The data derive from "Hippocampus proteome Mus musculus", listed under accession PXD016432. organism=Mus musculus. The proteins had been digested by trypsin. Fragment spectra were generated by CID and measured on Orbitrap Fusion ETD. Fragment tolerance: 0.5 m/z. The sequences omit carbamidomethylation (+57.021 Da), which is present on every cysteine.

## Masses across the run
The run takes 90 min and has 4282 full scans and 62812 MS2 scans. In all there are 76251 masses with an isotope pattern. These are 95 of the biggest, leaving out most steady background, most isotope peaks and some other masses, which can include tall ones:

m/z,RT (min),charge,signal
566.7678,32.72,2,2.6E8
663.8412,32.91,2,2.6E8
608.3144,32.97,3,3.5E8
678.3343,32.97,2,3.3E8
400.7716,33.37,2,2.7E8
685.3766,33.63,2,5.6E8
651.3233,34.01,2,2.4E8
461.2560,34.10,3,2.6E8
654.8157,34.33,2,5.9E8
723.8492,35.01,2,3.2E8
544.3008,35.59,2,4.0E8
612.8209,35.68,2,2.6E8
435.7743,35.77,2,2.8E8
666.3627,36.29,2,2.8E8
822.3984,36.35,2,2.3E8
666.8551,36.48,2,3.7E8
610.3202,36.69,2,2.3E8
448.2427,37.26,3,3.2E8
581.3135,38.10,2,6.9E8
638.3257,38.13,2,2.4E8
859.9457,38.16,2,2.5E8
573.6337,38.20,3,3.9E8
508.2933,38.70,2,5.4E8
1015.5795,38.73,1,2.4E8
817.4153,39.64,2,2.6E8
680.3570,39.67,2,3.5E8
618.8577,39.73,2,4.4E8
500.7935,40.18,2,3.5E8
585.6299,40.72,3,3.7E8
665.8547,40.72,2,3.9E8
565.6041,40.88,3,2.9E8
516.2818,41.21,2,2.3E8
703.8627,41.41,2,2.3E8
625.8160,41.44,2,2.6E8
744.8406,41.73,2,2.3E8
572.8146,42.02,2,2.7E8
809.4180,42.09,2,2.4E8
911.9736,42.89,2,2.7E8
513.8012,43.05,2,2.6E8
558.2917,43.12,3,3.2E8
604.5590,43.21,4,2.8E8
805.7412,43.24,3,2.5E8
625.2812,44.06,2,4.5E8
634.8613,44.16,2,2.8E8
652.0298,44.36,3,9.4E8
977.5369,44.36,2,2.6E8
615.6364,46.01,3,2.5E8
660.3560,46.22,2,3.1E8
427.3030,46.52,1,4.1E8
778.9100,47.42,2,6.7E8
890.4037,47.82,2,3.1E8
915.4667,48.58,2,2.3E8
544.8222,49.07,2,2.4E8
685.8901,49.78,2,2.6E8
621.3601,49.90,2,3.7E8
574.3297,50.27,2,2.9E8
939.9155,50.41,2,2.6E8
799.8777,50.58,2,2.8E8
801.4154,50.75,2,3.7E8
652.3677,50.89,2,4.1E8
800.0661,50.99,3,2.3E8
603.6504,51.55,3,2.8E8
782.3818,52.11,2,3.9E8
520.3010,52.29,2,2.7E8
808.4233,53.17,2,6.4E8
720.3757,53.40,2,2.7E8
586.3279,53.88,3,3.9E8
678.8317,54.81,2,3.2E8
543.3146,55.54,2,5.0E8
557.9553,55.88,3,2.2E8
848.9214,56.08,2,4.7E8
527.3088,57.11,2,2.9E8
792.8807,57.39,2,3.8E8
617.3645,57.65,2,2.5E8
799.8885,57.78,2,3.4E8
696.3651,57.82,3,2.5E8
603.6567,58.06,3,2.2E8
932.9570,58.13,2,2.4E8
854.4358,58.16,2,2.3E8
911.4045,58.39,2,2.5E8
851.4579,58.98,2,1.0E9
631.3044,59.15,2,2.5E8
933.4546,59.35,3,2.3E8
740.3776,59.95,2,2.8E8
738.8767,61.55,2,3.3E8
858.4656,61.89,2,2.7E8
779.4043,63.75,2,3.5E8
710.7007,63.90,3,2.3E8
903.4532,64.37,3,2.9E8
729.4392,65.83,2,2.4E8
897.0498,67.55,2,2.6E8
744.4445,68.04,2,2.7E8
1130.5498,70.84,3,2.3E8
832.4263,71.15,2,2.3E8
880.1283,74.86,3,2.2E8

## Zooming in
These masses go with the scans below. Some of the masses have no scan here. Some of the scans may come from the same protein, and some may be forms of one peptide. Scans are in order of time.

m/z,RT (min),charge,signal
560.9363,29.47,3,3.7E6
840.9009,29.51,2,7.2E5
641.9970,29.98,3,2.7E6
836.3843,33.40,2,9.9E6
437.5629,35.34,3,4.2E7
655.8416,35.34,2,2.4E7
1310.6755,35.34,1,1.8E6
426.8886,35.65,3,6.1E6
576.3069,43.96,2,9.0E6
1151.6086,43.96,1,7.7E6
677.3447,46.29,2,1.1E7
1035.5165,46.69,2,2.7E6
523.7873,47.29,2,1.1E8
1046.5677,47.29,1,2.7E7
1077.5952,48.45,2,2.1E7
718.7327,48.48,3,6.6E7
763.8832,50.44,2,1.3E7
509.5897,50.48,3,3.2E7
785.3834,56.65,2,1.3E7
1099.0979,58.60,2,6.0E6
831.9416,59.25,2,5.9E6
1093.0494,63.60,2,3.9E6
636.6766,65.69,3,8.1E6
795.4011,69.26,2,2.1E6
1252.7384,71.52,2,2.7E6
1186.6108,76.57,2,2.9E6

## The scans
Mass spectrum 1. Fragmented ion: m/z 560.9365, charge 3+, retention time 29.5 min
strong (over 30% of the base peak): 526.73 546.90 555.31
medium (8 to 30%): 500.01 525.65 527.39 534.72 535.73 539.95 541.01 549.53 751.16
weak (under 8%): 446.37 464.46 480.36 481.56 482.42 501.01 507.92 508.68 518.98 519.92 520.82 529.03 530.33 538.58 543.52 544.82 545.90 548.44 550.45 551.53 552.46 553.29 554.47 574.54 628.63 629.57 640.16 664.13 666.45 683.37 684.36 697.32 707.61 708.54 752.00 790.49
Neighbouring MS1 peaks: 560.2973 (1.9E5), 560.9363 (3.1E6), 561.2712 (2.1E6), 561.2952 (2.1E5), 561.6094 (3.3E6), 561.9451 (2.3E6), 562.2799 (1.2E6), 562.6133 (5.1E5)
Peak annotations:
790.49,y8
500.01,y10²⁺ +AH
628.63,y13²⁺ +AAD
664.13,y14²⁺ +A
707.61,y15²⁺ +S
751.16,y16²⁺ +S
683.37,b7
555.31,p-H2O³⁺
684.36,b7 iso1
Candidate peptides:
* (carb)-HSSAAADAHGEGSSLLK (0.85)
From: Oxidation resistance protein 1 (Oxr1, Q4KMM3)

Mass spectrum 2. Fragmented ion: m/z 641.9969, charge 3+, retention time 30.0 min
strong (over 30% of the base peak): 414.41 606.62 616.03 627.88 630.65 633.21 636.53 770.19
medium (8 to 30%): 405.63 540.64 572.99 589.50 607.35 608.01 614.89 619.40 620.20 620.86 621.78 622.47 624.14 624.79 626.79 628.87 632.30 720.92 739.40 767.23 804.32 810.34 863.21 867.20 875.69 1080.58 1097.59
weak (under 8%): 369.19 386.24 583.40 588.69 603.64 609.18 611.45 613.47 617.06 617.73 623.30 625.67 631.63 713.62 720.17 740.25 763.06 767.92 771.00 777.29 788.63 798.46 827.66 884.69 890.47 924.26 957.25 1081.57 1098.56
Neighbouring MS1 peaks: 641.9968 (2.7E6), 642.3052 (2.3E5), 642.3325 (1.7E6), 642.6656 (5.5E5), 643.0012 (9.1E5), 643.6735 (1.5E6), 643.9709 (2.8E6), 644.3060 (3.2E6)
Peak annotations:
414.41,y7²⁺
770.19,y14²⁺
863.21,y16²⁺ +AD
386.24,b3 +(carb)-RAD
613.47,b5 +LN
798.46,b7 +QG
1097.59,b10 +IGE
875.69,b16²⁺
810.34,y7-NH3
369.19,b3-NH3
1098.56,b10 iso1
Candidate peptides:
* (carb)-RADLNQGIGEPQSPSRR (0.35)
From: EF-hand domain-containing protein D2 (Efhd2, Q9D8Y0), if the peptide is right

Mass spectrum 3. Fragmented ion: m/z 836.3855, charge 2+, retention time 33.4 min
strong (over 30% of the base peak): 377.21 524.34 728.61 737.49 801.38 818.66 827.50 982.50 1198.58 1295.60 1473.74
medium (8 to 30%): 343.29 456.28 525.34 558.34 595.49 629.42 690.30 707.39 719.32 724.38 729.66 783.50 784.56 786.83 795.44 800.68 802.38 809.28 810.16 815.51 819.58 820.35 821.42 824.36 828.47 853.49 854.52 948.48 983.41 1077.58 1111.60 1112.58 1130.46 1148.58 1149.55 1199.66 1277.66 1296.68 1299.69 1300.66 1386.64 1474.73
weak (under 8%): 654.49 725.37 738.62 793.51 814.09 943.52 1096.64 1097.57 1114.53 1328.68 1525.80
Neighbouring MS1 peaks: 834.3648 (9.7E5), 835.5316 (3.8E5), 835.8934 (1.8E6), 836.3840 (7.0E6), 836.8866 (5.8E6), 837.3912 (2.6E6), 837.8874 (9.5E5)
Peak annotations:
377.21,y3 +TEK
524.34,y4 +F
595.49,y5 +A
724.38,y6 +E
853.49,y7 +E
982.50,y8 +E
1111.60,y9 +E
1198.58,y10 +S
1299.69,y11 +T
1386.64,y12 +S
1473.74,y13 +S
737.49,y13²⁺
786.83,y14²⁺ +V
690.30,b7
948.48,b9 +EE
1077.58,b10 +E
1148.58,b11 +A
1295.60,b12 +F
1525.80,b14 +TE
707.39,y6-NH3
728.61,y13-H2O²⁺
456.28,b5-H2O
801.38,b8-H2O
1130.46,b11-H2O
1277.66,b12-H2O
827.50,p-H2O²⁺
525.34,y4 iso1
725.37,y6 iso1
802.38,b8-H2O iso1
854.52,y7 iso1
983.41,y8 iso1
1112.58,y9 iso1
1149.55,b11 iso1
1199.66,y10 iso1
1296.68,b12 iso1
1300.66,y11 iso1
1474.73,y13 iso1
Candidate peptides:
* VVSSTSEEEEAFTEK (0.99)
From: Oxidation resistance protein 1 (Oxr1, Q4KMM3)

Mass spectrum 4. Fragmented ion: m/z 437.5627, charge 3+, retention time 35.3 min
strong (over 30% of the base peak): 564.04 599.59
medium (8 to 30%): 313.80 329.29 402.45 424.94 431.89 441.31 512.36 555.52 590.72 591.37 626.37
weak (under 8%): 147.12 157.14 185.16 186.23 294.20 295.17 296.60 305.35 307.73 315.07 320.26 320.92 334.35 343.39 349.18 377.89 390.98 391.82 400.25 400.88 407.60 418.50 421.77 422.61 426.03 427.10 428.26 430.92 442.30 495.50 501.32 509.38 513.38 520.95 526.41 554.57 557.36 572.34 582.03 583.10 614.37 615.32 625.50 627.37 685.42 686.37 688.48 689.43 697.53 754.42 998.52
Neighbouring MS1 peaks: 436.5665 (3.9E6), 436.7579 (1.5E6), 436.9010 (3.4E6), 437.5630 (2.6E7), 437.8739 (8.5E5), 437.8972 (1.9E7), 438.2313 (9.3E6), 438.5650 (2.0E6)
Peak annotations:
294.20,y2 +FK
441.31,y3 +F
512.36,y4 +A
626.37,y5 +N
313.80,y5²⁺
754.42,y7 +GA
377.89,y7²⁺
998.52,y9 +DE
564.04,y10²⁺ +K
599.59,y11²⁺ +A
185.16,b2 +IA
614.37,b6
685.42,b7 +A
343.39,b7²⁺
555.52,y10-NH3²⁺
334.35,b7-H2O²⁺
590.72,y11-H2O²⁺ or y11-NH3²⁺
431.89,p-H2O³⁺
513.38,y4 iso1
615.32,b6 iso1
627.37,y5 iso1
686.37,b7 iso1
Candidate peptides:
* IAKDEGANAFFK (0.99)
From: ADP/ATP translocase 1 (Slc25a4, P48962)

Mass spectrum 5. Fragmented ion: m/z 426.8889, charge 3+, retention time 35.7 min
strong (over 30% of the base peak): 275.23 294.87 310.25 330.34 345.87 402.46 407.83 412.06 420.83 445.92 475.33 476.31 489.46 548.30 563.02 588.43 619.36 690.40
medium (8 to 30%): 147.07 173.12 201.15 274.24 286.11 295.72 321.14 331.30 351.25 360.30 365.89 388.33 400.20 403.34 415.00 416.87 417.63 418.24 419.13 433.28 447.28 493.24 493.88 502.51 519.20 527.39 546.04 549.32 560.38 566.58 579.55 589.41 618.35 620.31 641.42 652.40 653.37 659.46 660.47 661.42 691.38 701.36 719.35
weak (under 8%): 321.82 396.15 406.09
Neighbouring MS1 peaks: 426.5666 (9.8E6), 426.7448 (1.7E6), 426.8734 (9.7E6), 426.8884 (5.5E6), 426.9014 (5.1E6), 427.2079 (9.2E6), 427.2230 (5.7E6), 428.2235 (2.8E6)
Peak annotations:
147.07,y1 +K
275.23,y2 +Q
388.33,y3 +L
475.33,y4 +S
502.51,y8²⁺
396.15,b3-NH3
566.58,y9²⁺ or b9²⁺
476.31,y4 iso1
Candidate peptides:
* FQHYLDSLQK (0.50)
* TSPTACIWSKK (0.05)
From: Cytosolic carboxypeptidase 6 (Agbl4, Q09LZ8), if the peptide is right

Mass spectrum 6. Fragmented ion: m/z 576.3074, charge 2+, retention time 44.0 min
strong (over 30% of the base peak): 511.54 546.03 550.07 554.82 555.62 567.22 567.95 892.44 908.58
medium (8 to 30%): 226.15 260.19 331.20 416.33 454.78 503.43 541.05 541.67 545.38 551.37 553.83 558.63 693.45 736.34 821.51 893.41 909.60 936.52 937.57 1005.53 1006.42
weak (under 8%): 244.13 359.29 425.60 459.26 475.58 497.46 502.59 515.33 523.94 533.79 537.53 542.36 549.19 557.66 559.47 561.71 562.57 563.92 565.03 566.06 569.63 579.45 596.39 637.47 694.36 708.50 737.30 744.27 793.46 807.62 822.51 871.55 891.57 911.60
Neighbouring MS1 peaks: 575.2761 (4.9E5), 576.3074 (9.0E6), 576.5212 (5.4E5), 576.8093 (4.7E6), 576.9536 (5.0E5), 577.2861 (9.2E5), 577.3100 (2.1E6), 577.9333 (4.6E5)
Peak annotations:
260.19,y2 +LK
359.29,y3 +V
416.33,y4 +G
579.45,y5 +Y
693.45,y6 +N
821.51,y7 +Q
908.58,y8 +S
454.78,y8²⁺
511.54,y9²⁺ +L
244.13,b2 +(carb)-SL
331.20,b3 +S
459.26,b4 +Q
736.34,b6 +NY
793.46,b7 +G
892.44,b8 +V
1005.53,b9 +L
891.57,y8-NH3
226.15,b2-H2O
567.22,p-H2O²⁺
694.36,y6 iso1
737.30,b6 iso1
822.51,y7 iso1
893.41,b8 iso1
909.60,y8 iso1
1006.42,b9 iso1
Candidate peptides:
* (carb)-SLSQNYGVLK (0.85)
From: Peroxiredoxin-2 (Prdx2, Q61171)

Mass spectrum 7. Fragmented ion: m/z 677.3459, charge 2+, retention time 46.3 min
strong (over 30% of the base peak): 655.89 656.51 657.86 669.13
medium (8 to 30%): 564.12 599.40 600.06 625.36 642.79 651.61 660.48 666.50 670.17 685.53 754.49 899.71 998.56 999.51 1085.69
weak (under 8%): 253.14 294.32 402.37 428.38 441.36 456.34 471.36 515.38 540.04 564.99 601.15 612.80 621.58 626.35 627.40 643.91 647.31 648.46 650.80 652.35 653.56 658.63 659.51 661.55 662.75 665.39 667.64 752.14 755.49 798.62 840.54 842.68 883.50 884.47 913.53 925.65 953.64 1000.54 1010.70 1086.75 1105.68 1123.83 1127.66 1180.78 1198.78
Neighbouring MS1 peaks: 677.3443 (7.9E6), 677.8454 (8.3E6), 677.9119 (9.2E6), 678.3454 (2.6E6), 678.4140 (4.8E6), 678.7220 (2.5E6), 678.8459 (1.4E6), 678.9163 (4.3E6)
Relative to scan 4, the neutral mass is about 43.01 Da heavier. The peaks in common include scan 4's y2, y3, y7, y9, y10²⁺ and y11²⁺.
Peak annotations:
294.32,y2 +FK
441.36,y3 +F
754.49,y7
883.50,y8 +E
998.56,y9 +D
564.12,y10²⁺ +K
599.40,y11²⁺ +A
471.36,b4
913.53,b9
755.49,y7 iso1
Candidate peptides:
* (carb)-IAKDEGANAFFK (0.85)
From: ADP/ATP translocase 1 (Slc25a4, P48962)

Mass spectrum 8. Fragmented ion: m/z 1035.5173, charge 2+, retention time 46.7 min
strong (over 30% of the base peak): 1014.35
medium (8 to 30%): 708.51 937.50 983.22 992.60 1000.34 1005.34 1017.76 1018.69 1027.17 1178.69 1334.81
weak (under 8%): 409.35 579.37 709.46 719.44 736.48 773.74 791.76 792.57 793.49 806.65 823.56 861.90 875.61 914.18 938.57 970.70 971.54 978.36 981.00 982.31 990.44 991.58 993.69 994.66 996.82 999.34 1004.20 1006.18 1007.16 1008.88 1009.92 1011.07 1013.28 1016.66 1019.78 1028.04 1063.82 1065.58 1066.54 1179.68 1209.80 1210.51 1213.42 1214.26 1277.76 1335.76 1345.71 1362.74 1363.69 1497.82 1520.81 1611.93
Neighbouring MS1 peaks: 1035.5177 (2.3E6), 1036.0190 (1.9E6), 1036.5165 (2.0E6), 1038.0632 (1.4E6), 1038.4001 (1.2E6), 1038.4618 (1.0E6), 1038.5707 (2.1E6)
Relative to scan 6, this peptide measures about 918.42 Da heavier. Recurring here: that scan's b6. Shifted by that mass: that scan's y2 to 1178.69 (y10 here), y3 to 1277.76 (y11 here), y4 to 1334.81 (y12 here), y5 to 1497.82 (y13 here), y6 to 1611.93 (y14 here).
Peak annotations:
409.35,y3 +AYR
579.37,y5 +GI
708.51,y6 +E
823.56,y7 +D
937.50,y8 +N
1065.58,y9 +K
1178.69,y10 +L
1277.76,y11 +V
1334.81,y12 +G
1497.82,y13 +Y
1611.93,y14 +N
914.18,y16²⁺ +SQ
970.70,y17²⁺ +L
736.48,b6
1362.74,b12
719.44,b6-NH3
1345.71,b12-NH3
1520.81,a14
709.46,y6 iso1
938.57,y8 iso1
1066.54,y9 iso1
1179.68,y10 iso1
1335.76,y12 iso1
1363.69,b12 iso1
Candidate peptides:
* (carb)-SLSQNYGVLKNDEGIAYR (0.85)
From: Peroxiredoxin-2 (Prdx2, Q61171)

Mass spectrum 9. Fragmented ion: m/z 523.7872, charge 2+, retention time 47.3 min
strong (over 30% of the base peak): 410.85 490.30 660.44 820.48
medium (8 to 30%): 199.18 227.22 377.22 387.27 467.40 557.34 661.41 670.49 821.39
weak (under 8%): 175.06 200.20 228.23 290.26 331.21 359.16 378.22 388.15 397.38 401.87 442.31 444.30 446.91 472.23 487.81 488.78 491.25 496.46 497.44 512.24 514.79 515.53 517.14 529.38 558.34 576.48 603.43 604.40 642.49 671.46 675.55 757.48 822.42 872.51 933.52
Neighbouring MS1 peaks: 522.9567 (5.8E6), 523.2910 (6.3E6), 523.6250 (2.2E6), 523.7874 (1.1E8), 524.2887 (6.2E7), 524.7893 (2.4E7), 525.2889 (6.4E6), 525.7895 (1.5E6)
Peak annotations:
290.26,y2 +DR
377.22,y3 +S
490.30,y4 +L
603.43,y5 +L
660.44,y6 +G
820.48,y7 +C
410.85,y7²⁺
933.52,y8 +L
467.40,y8²⁺
227.22,b2 +LL
387.27,b3 +C
444.30,b4 +G
557.34,b5 +L
670.49,b6 +L
757.48,b7 +S
872.51,b8 +D
401.87,y7-H2O²⁺
199.18,a2
529.38,a5
514.79,p-H2O²⁺
378.22,y3 iso1
388.15,b3 iso1
491.25,y4 iso1
558.34,b5 iso1
604.40,y5 iso1
661.41,y6 iso1
671.46,b6 iso1
821.39,y7 iso1
Candidate peptides:
* LLCGLLSDR (0.99)
From: Macrophage migration inhibitory factor (Mif, P34884)

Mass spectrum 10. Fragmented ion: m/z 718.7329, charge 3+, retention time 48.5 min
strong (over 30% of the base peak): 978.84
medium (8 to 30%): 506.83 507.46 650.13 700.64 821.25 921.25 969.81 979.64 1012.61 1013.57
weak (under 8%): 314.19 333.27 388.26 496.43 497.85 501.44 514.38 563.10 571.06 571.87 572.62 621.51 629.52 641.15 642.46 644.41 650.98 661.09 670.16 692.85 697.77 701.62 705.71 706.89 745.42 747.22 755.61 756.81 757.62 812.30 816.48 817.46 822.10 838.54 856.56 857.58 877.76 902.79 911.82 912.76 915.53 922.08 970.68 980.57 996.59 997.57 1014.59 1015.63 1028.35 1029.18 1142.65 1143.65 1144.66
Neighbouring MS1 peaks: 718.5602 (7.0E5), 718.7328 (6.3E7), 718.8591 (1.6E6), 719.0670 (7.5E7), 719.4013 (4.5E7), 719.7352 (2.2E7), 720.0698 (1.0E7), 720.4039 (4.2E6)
Peak annotations:
333.27,y2 +WK
644.41,y5 +PVD
745.42,y6 +T
816.48,y7 +A
1012.61,y9 +PV
506.83,y9²⁺
571.06,y10²⁺ +K
650.13,y12²⁺ +GT
700.64,y13²⁺ +T
821.25,y15²⁺ +QL
877.76,y16²⁺ +L
921.25,y17²⁺ +S
978.84,y18²⁺ +D
1028.35,y19²⁺ +V
514.38,b5
642.46,b6 +Q
755.61,b7 +L
856.56,b8 +T
1142.65,b11 +GTK
571.87,b11²⁺
969.81,y18-H2O²⁺
996.59,b10-H2O
817.46,y7 iso1
857.58,b8 iso1
1013.57,y9 iso1
1143.65,b11 iso1
Candidate peptides:
* VVDSLQLTGTKPVATPVDWK (0.99)
From: Peroxiredoxin-6 (Prdx6, O08709)

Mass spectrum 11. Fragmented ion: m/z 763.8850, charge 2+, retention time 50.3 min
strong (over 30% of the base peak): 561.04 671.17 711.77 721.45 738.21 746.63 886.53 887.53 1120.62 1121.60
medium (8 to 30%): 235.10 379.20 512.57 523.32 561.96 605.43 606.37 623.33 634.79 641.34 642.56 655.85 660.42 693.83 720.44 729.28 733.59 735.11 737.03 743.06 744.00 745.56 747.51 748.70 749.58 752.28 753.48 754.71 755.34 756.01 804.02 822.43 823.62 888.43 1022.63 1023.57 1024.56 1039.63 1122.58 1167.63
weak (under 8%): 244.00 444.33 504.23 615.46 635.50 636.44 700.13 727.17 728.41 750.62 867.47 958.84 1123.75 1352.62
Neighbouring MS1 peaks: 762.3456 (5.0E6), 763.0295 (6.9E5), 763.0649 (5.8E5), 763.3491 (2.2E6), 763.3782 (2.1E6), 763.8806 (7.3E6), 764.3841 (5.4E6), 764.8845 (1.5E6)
Peak annotations:
660.42,y4
886.53,y6 +PE
1023.57,y7 +H
512.57,y7²⁺
1120.62,y8 +P
561.04,y8²⁺
671.17,y10²⁺ +GY
504.23,b5
641.34,b6 +H
867.47,b8 +PE
1352.62,b11 +WIW
623.33,b6-H2O
379.20,a4
720.44,y11²⁺ or b7-H2O
887.53,y6 iso1
1024.56,y7 iso1
Candidate peptides:
* SVGYPHPEWIWR (0.99)
From: Neuroplastin (Nptn, P97300)

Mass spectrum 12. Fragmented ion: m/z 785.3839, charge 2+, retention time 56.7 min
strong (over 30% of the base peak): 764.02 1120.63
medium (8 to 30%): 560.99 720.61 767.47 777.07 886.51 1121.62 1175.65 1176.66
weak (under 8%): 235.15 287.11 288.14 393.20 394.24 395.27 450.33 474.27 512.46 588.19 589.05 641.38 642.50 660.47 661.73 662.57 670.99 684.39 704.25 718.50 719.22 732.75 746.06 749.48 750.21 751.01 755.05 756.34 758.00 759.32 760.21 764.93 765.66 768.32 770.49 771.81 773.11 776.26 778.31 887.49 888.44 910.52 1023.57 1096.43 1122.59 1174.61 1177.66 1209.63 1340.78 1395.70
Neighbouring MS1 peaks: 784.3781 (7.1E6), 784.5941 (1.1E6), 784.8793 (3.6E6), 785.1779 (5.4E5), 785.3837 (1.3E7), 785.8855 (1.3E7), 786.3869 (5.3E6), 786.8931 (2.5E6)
Compared with scan 11, this peptide measures about 43.00 Da heavier. Shared peaks include that scan's y4, y6, y7, y8, y8²⁺ and y10²⁺. Shifted by that mass: that scan's b6 to 684.39.
Peak annotations:
660.47,y4
886.51,y6 +PE
1023.57,y7 +H
1120.63,y8 +P
560.99,y8²⁺
670.99,y10²⁺ +GY
720.61,y11²⁺ +V
287.11,b3 +(carb)-SVG
684.39,b6 +YPH
887.49,y6 iso1
1121.62,y8 iso1
Candidate peptides:
* (carb)-SVGYPHPEWIWR (0.85)
From: Neuroplastin (Nptn, P97300)

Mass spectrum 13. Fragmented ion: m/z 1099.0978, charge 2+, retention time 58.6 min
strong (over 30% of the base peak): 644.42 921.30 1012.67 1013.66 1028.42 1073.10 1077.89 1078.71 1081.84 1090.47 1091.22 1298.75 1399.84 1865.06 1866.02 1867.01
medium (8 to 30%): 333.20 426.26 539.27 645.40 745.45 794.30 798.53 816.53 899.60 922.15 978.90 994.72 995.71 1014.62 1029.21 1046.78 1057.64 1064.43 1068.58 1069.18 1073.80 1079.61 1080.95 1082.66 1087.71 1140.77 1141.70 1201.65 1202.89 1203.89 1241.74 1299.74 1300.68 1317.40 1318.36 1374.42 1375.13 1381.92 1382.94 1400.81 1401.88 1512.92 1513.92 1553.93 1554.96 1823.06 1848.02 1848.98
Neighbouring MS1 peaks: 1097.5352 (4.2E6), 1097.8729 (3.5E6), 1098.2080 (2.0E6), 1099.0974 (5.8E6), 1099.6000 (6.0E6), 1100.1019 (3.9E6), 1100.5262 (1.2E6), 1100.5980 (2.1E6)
Against scan 10, this peptide measures about 43.00 Da heavier. The peaks in common include scan 10's y2, y5, y6, y7, y9, y17²⁺, y18²⁺ and y19²⁺. Shifted by that mass: that scan's b7 to 798.53, b8 to 899.60.
Peak annotations:
333.20,y2 +WK
644.42,y5 +PVD
745.45,y6 +T
816.53,y7 +A
1012.67,y9 +PV
1140.77,y10 +K
1241.74,y11 +T
1298.75,y12 +G
1399.84,y13 +T
1512.92,y14 +L
921.30,y17²⁺ +SLQ
978.90,y18²⁺ +D
1028.42,y19²⁺ +V
798.53,b7
899.60,b8 +T
1057.64,b10 +GT
1381.92,b13 +KPV
1553.93,b15 +AT
1865.06,b18 +PVD
1823.06,y17-H2O
426.26,b4-H2O
539.27,b5-H2O
1848.02,b18-NH3
1090.47,p-H2O²⁺
645.40,y5 iso1
1013.66,y9 iso1
1141.70,y10 iso1
1299.74,y12 iso1
1382.94,b13 iso1
1400.81,y13 iso1
1513.92,y14 iso1
1554.96,b15 iso1
1848.98,b18-NH3 iso1
1866.02,b18 iso1
Candidate peptides:
* (carb)-VVDSLQLTGTKPVATPVDWK (0.90)
From: Peroxiredoxin-6 (Prdx6, O08709)

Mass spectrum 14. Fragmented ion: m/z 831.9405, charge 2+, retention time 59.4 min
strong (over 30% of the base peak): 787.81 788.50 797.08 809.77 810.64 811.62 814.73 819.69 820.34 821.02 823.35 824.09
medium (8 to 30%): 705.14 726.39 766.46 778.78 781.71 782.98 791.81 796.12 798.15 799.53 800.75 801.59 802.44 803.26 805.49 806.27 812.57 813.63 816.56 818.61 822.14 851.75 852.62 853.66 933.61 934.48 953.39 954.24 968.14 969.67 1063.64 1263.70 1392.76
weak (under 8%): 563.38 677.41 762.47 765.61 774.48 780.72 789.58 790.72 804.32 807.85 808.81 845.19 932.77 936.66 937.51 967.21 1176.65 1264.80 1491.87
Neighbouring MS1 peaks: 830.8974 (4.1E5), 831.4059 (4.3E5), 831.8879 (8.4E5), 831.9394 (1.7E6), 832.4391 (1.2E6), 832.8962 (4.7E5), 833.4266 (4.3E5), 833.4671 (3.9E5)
Peak annotations:
563.38,y4
805.49,y6 +EI
934.48,y7 +E
1063.64,y8 +E
1176.65,y9 +L
1263.70,y10 +S
1392.76,y11 +E
1491.87,y12 +V
823.35,p-H2O²⁺
1264.80,y10 iso1
Candidate peptides:
* (carb)-KVESLEEEIQFLR (0.85)
From: Glial fibrillary acidic protein (Gfap, P03995)

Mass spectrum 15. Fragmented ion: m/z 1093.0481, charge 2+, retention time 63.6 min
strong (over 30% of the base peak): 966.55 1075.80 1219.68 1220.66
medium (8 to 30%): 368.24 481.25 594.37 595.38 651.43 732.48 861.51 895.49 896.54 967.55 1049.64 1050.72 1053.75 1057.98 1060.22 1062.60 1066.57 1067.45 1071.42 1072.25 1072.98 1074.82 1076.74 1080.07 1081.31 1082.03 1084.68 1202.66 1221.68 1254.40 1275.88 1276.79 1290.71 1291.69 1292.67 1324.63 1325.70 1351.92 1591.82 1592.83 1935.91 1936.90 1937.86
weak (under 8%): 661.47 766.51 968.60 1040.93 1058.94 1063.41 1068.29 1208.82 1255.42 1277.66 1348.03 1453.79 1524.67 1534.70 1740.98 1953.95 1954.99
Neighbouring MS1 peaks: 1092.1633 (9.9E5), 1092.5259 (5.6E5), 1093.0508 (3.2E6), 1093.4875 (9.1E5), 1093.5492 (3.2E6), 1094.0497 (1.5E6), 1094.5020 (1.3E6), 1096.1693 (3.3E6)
Peak annotations:
661.47,y6
732.48,y7 +A
861.51,y8 +E
1219.68,y11 +PNF
1290.71,y12 +A
1534.70,y14 +DE
1591.82,y15 +G
368.24,b4
481.25,b5 +L
594.37,b6 +L
651.43,b7 +G
766.51,b8 +D
895.49,b9 +E
966.55,b10 +A
1324.63,b13 +PNF
1453.79,b14 +E
1524.67,b15 +A
1953.95,b19
1202.66,y11-NH3
1935.91,b19-H2O
1936.90,b19-NH3
595.38,b6 iso1
896.54,b9 iso1
967.55,b10 iso1
1220.66,y11 iso1
1291.69,y12 iso1
1325.70,b13 iso1
1592.83,y15 iso1
1937.86,b19-NH3 iso1
1954.99,b19 iso1
Candidate peptides:
* (carb)-PGGLLLGDEAPNFEANTTIGR (0.90)
From: Peroxiredoxin-6 (Prdx6, O08709)

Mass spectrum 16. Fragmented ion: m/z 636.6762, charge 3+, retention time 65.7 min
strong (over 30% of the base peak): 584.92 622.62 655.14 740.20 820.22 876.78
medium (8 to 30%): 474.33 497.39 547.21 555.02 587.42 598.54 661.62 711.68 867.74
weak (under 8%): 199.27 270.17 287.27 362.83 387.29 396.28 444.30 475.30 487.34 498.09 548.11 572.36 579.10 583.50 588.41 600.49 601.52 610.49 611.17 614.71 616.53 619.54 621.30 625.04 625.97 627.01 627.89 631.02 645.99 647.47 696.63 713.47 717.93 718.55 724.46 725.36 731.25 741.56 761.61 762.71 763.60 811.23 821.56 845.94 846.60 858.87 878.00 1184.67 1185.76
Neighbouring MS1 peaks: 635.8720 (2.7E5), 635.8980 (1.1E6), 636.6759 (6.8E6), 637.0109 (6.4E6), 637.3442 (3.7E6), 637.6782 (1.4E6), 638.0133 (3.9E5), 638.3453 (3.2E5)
Peak annotations:
387.29,y3 +PDR
474.33,y4 +S
587.42,y5 +I
724.46,y6 +H
362.83,y6²⁺
497.39,y8²⁺ +RL
555.02,y9²⁺ +D
598.54,y10²⁺ +S
655.14,y11²⁺ +L
711.68,y12²⁺ +L
740.20,y13²⁺ +G
820.22,y14²⁺ +C
547.21,y14³⁺
876.78,y15²⁺ +L
584.92,y15³⁺
270.17,b2 +(carb)-LL
487.34,b4 +CG
600.49,b5 +L
713.47,b6 +L
1184.67,b10
661.62,b11²⁺ +H
717.93,b12²⁺ +I
761.61,b13²⁺ +S
867.74,b15²⁺ or y15-H2O²⁺
475.30,y4 iso1
588.41,y5 iso1
725.36,y6 iso1
1185.76,b10 iso1
Candidate peptides:
* (carb)-LLCGLLSDRLHISPDR (0.85)
From: Macrophage migration inhibitory factor (Mif, P34884)

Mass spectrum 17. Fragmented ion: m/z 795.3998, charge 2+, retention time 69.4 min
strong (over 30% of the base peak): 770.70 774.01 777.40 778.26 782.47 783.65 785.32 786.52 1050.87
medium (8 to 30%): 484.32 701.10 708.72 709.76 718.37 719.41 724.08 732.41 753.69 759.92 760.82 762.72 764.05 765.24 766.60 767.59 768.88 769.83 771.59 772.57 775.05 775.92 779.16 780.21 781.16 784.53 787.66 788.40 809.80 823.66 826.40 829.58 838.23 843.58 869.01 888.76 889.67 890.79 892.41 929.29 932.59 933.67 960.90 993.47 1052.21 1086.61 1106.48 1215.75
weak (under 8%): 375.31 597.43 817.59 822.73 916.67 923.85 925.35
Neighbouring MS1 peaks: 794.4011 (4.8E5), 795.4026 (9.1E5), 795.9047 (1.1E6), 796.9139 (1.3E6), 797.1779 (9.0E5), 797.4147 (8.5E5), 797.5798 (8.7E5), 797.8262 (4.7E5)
Peak annotations:
375.31,y3 +SLR
732.41,y6 +DLE
892.41,y7 +C
993.47,y8 +T
1106.48,y9 +L
484.32,b4
597.43,b5 +L
1086.61,b9
1215.75,b10 +E
786.52,p-H2O²⁺
Candidate peptides:
* (carb)-QLQALTCDLESLR (0.40)
From: Glial fibrillary acidic protein (Gfap, P03995), if the peptide is right

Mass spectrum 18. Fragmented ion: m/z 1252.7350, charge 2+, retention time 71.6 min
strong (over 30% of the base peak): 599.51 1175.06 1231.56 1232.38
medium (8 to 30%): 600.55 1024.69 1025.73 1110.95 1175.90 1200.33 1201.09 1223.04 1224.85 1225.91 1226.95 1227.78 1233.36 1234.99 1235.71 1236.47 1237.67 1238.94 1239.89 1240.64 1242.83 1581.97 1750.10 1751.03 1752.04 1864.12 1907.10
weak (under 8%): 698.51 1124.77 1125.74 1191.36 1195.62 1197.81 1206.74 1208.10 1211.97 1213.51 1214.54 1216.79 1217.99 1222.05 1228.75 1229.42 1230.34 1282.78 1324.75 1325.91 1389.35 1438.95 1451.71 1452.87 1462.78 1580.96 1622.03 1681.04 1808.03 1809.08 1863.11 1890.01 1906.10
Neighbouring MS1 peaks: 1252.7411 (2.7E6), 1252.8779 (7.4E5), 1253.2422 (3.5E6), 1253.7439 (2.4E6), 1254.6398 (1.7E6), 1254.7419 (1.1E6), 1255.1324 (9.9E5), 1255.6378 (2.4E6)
Peak annotations:
599.51,y5
698.51,y6 +V
1024.69,y10
1224.85,y12 +SI
1580.96,y15 +ENI
1808.03,y17 +QV
1110.95,y21²⁺
1175.06,y22²⁺ +K
1906.10,b18
1206.74,y12-H2O
1462.78,b13-H2O
1452.87,a13
600.55,y5 iso1
1581.97,y15 iso1
1809.08,y17 iso1
1907.10,b18 iso1
Candidate peptides:
* (carb)-IKPTTLQVENISIGGVLVPLELK (0.35)
From: CB1 cannabinoid receptor-interacting protein 1 (Cnrip1, Q5M8N0), if the peptide is right

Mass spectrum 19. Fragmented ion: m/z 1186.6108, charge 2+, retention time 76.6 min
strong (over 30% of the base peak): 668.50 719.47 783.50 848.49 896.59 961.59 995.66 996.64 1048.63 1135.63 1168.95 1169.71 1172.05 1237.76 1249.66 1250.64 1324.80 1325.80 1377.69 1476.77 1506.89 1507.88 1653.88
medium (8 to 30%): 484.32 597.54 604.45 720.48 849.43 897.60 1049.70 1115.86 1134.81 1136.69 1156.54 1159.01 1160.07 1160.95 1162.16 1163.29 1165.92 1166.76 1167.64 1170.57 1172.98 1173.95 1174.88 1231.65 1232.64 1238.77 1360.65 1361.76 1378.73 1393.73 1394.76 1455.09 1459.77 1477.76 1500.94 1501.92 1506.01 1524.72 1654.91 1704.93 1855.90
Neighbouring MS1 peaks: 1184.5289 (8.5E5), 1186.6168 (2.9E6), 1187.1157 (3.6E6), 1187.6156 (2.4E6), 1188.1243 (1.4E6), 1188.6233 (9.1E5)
Peak annotations:
604.45,y5
719.47,y6 +D
848.49,y7 +E
961.59,y8 +L
1048.63,y9 +S
1135.63,y10 +S
1249.66,y11 +N
1377.69,y12 +Q
1476.77,y13 +V
1704.93,y15 +DI
1115.86,y20²⁺
484.32,b4
597.54,b5 +L
668.50,b6 +A
783.50,b7 +D
896.59,b8 +I
995.66,b9 +V
1237.76,b11 +QN
1324.80,b12 +S
1653.88,b15 +SLE
1855.90,b17 +DS
1231.65,y11-H2O
1232.64,y11-NH3
1360.65,y12-NH3
1459.77,y13-NH3
1393.73,b13-H2O
1506.89,b14-H2O
720.48,y6 iso1
849.43,y7 iso1
897.60,b8 iso1
996.64,b9 iso1
1049.70,y9 iso1
1136.69,y10 iso1
1238.77,b11 iso1
1250.64,y11 iso1
1325.80,b12 iso1
1361.76,y12-NH3 iso1
1378.73,y12 iso1
1477.76,y13 iso1
1507.88,b14-H2O iso1
1654.91,b15 iso1
Candidate peptides:
* (carb)-VVELLADIVQNSSLEDSQIEK (0.90)
From: Cytochrome b-c1 complex subunit 1, mitochondrial (Uqcrc1, Q9CZ13)

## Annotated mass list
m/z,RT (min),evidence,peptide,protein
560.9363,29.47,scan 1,(carb)-HSSAAADAHGEGSSLLK,Oxr1
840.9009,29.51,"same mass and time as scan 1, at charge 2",(carb)-HSSAAADAHGEGSSLLK,Oxr1
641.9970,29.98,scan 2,(carb)-RADLNQGIGEPQSPSRR (only a guess),"Efhd2, if the peptide is right"
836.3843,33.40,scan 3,VVSSTSEEEEAFTEK,Oxr1
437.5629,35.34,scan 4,IAKDEGANAFFK,Slc25a4
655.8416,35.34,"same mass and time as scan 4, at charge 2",IAKDEGANAFFK,Slc25a4
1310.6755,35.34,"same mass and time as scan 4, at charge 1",IAKDEGANAFFK,Slc25a4
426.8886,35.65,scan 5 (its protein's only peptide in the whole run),FQHYLDSLQK (uncertain),"Agbl4, if the peptide is right (rests on one peptide)"
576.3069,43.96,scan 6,(carb)-SLSQNYGVLK,Prdx2
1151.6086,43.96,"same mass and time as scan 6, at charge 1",(carb)-SLSQNYGVLK,Prdx2
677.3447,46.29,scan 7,(carb)-IAKDEGANAFFK,Slc25a4
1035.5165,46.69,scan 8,(carb)-SLSQNYGVLKNDEGIAYR,Prdx2
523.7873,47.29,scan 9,LLCGLLSDR,Mif
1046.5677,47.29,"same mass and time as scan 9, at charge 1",LLCGLLSDR,Mif
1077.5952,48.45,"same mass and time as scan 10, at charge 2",VVDSLQLTGTKPVATPVDWK,Prdx6
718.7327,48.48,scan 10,VVDSLQLTGTKPVATPVDWK,Prdx6
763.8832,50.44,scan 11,SVGYPHPEWIWR,Nptn
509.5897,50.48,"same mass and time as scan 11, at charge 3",SVGYPHPEWIWR,Nptn
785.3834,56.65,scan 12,(carb)-SVGYPHPEWIWR,Nptn
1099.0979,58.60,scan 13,(carb)-VVDSLQLTGTKPVATPVDWK,Prdx6
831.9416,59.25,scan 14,(carb)-KVESLEEEIQFLR,Gfap
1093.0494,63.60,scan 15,(carb)-PGGLLLGDEAPNFEANTTIGR,Prdx6
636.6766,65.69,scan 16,(carb)-LLCGLLSDRLHISPDR,Mif
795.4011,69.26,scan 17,(carb)-QLQALTCDLESLR (only a guess),"Gfap, if the peptide is right"
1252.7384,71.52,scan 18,(carb)-IKPTTLQVENISIGGVLVPLELK (only a guess),"Cnrip1, if the peptide is right"
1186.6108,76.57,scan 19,(carb)-VVELLADIVQNSSLEDSQIEK,Uqcrc1

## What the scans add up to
- Scans 1 and 3: 2 peptides of Oxidation resistance protein 1 (Oxr1, Q4KMM3). These scans cover residues 199-213 and 524-540 of its 866 residues.
- Scans 6 and 8: 2 peptides of Peroxiredoxin-2 (Prdx2, Q61171). These scans cover residues 110-127 of its 198 residues.
- Scans 9 and 16: 2 peptides of Macrophage migration inhibitory factor (Mif, P34884). These scans cover residues 79-94 of its 115 residues.
- Scans 10, 13 and 15: 2 peptides of Peroxiredoxin-6 (Prdx6, O08709). These scans cover residues 2-22 and 163-182 of its 224 residues.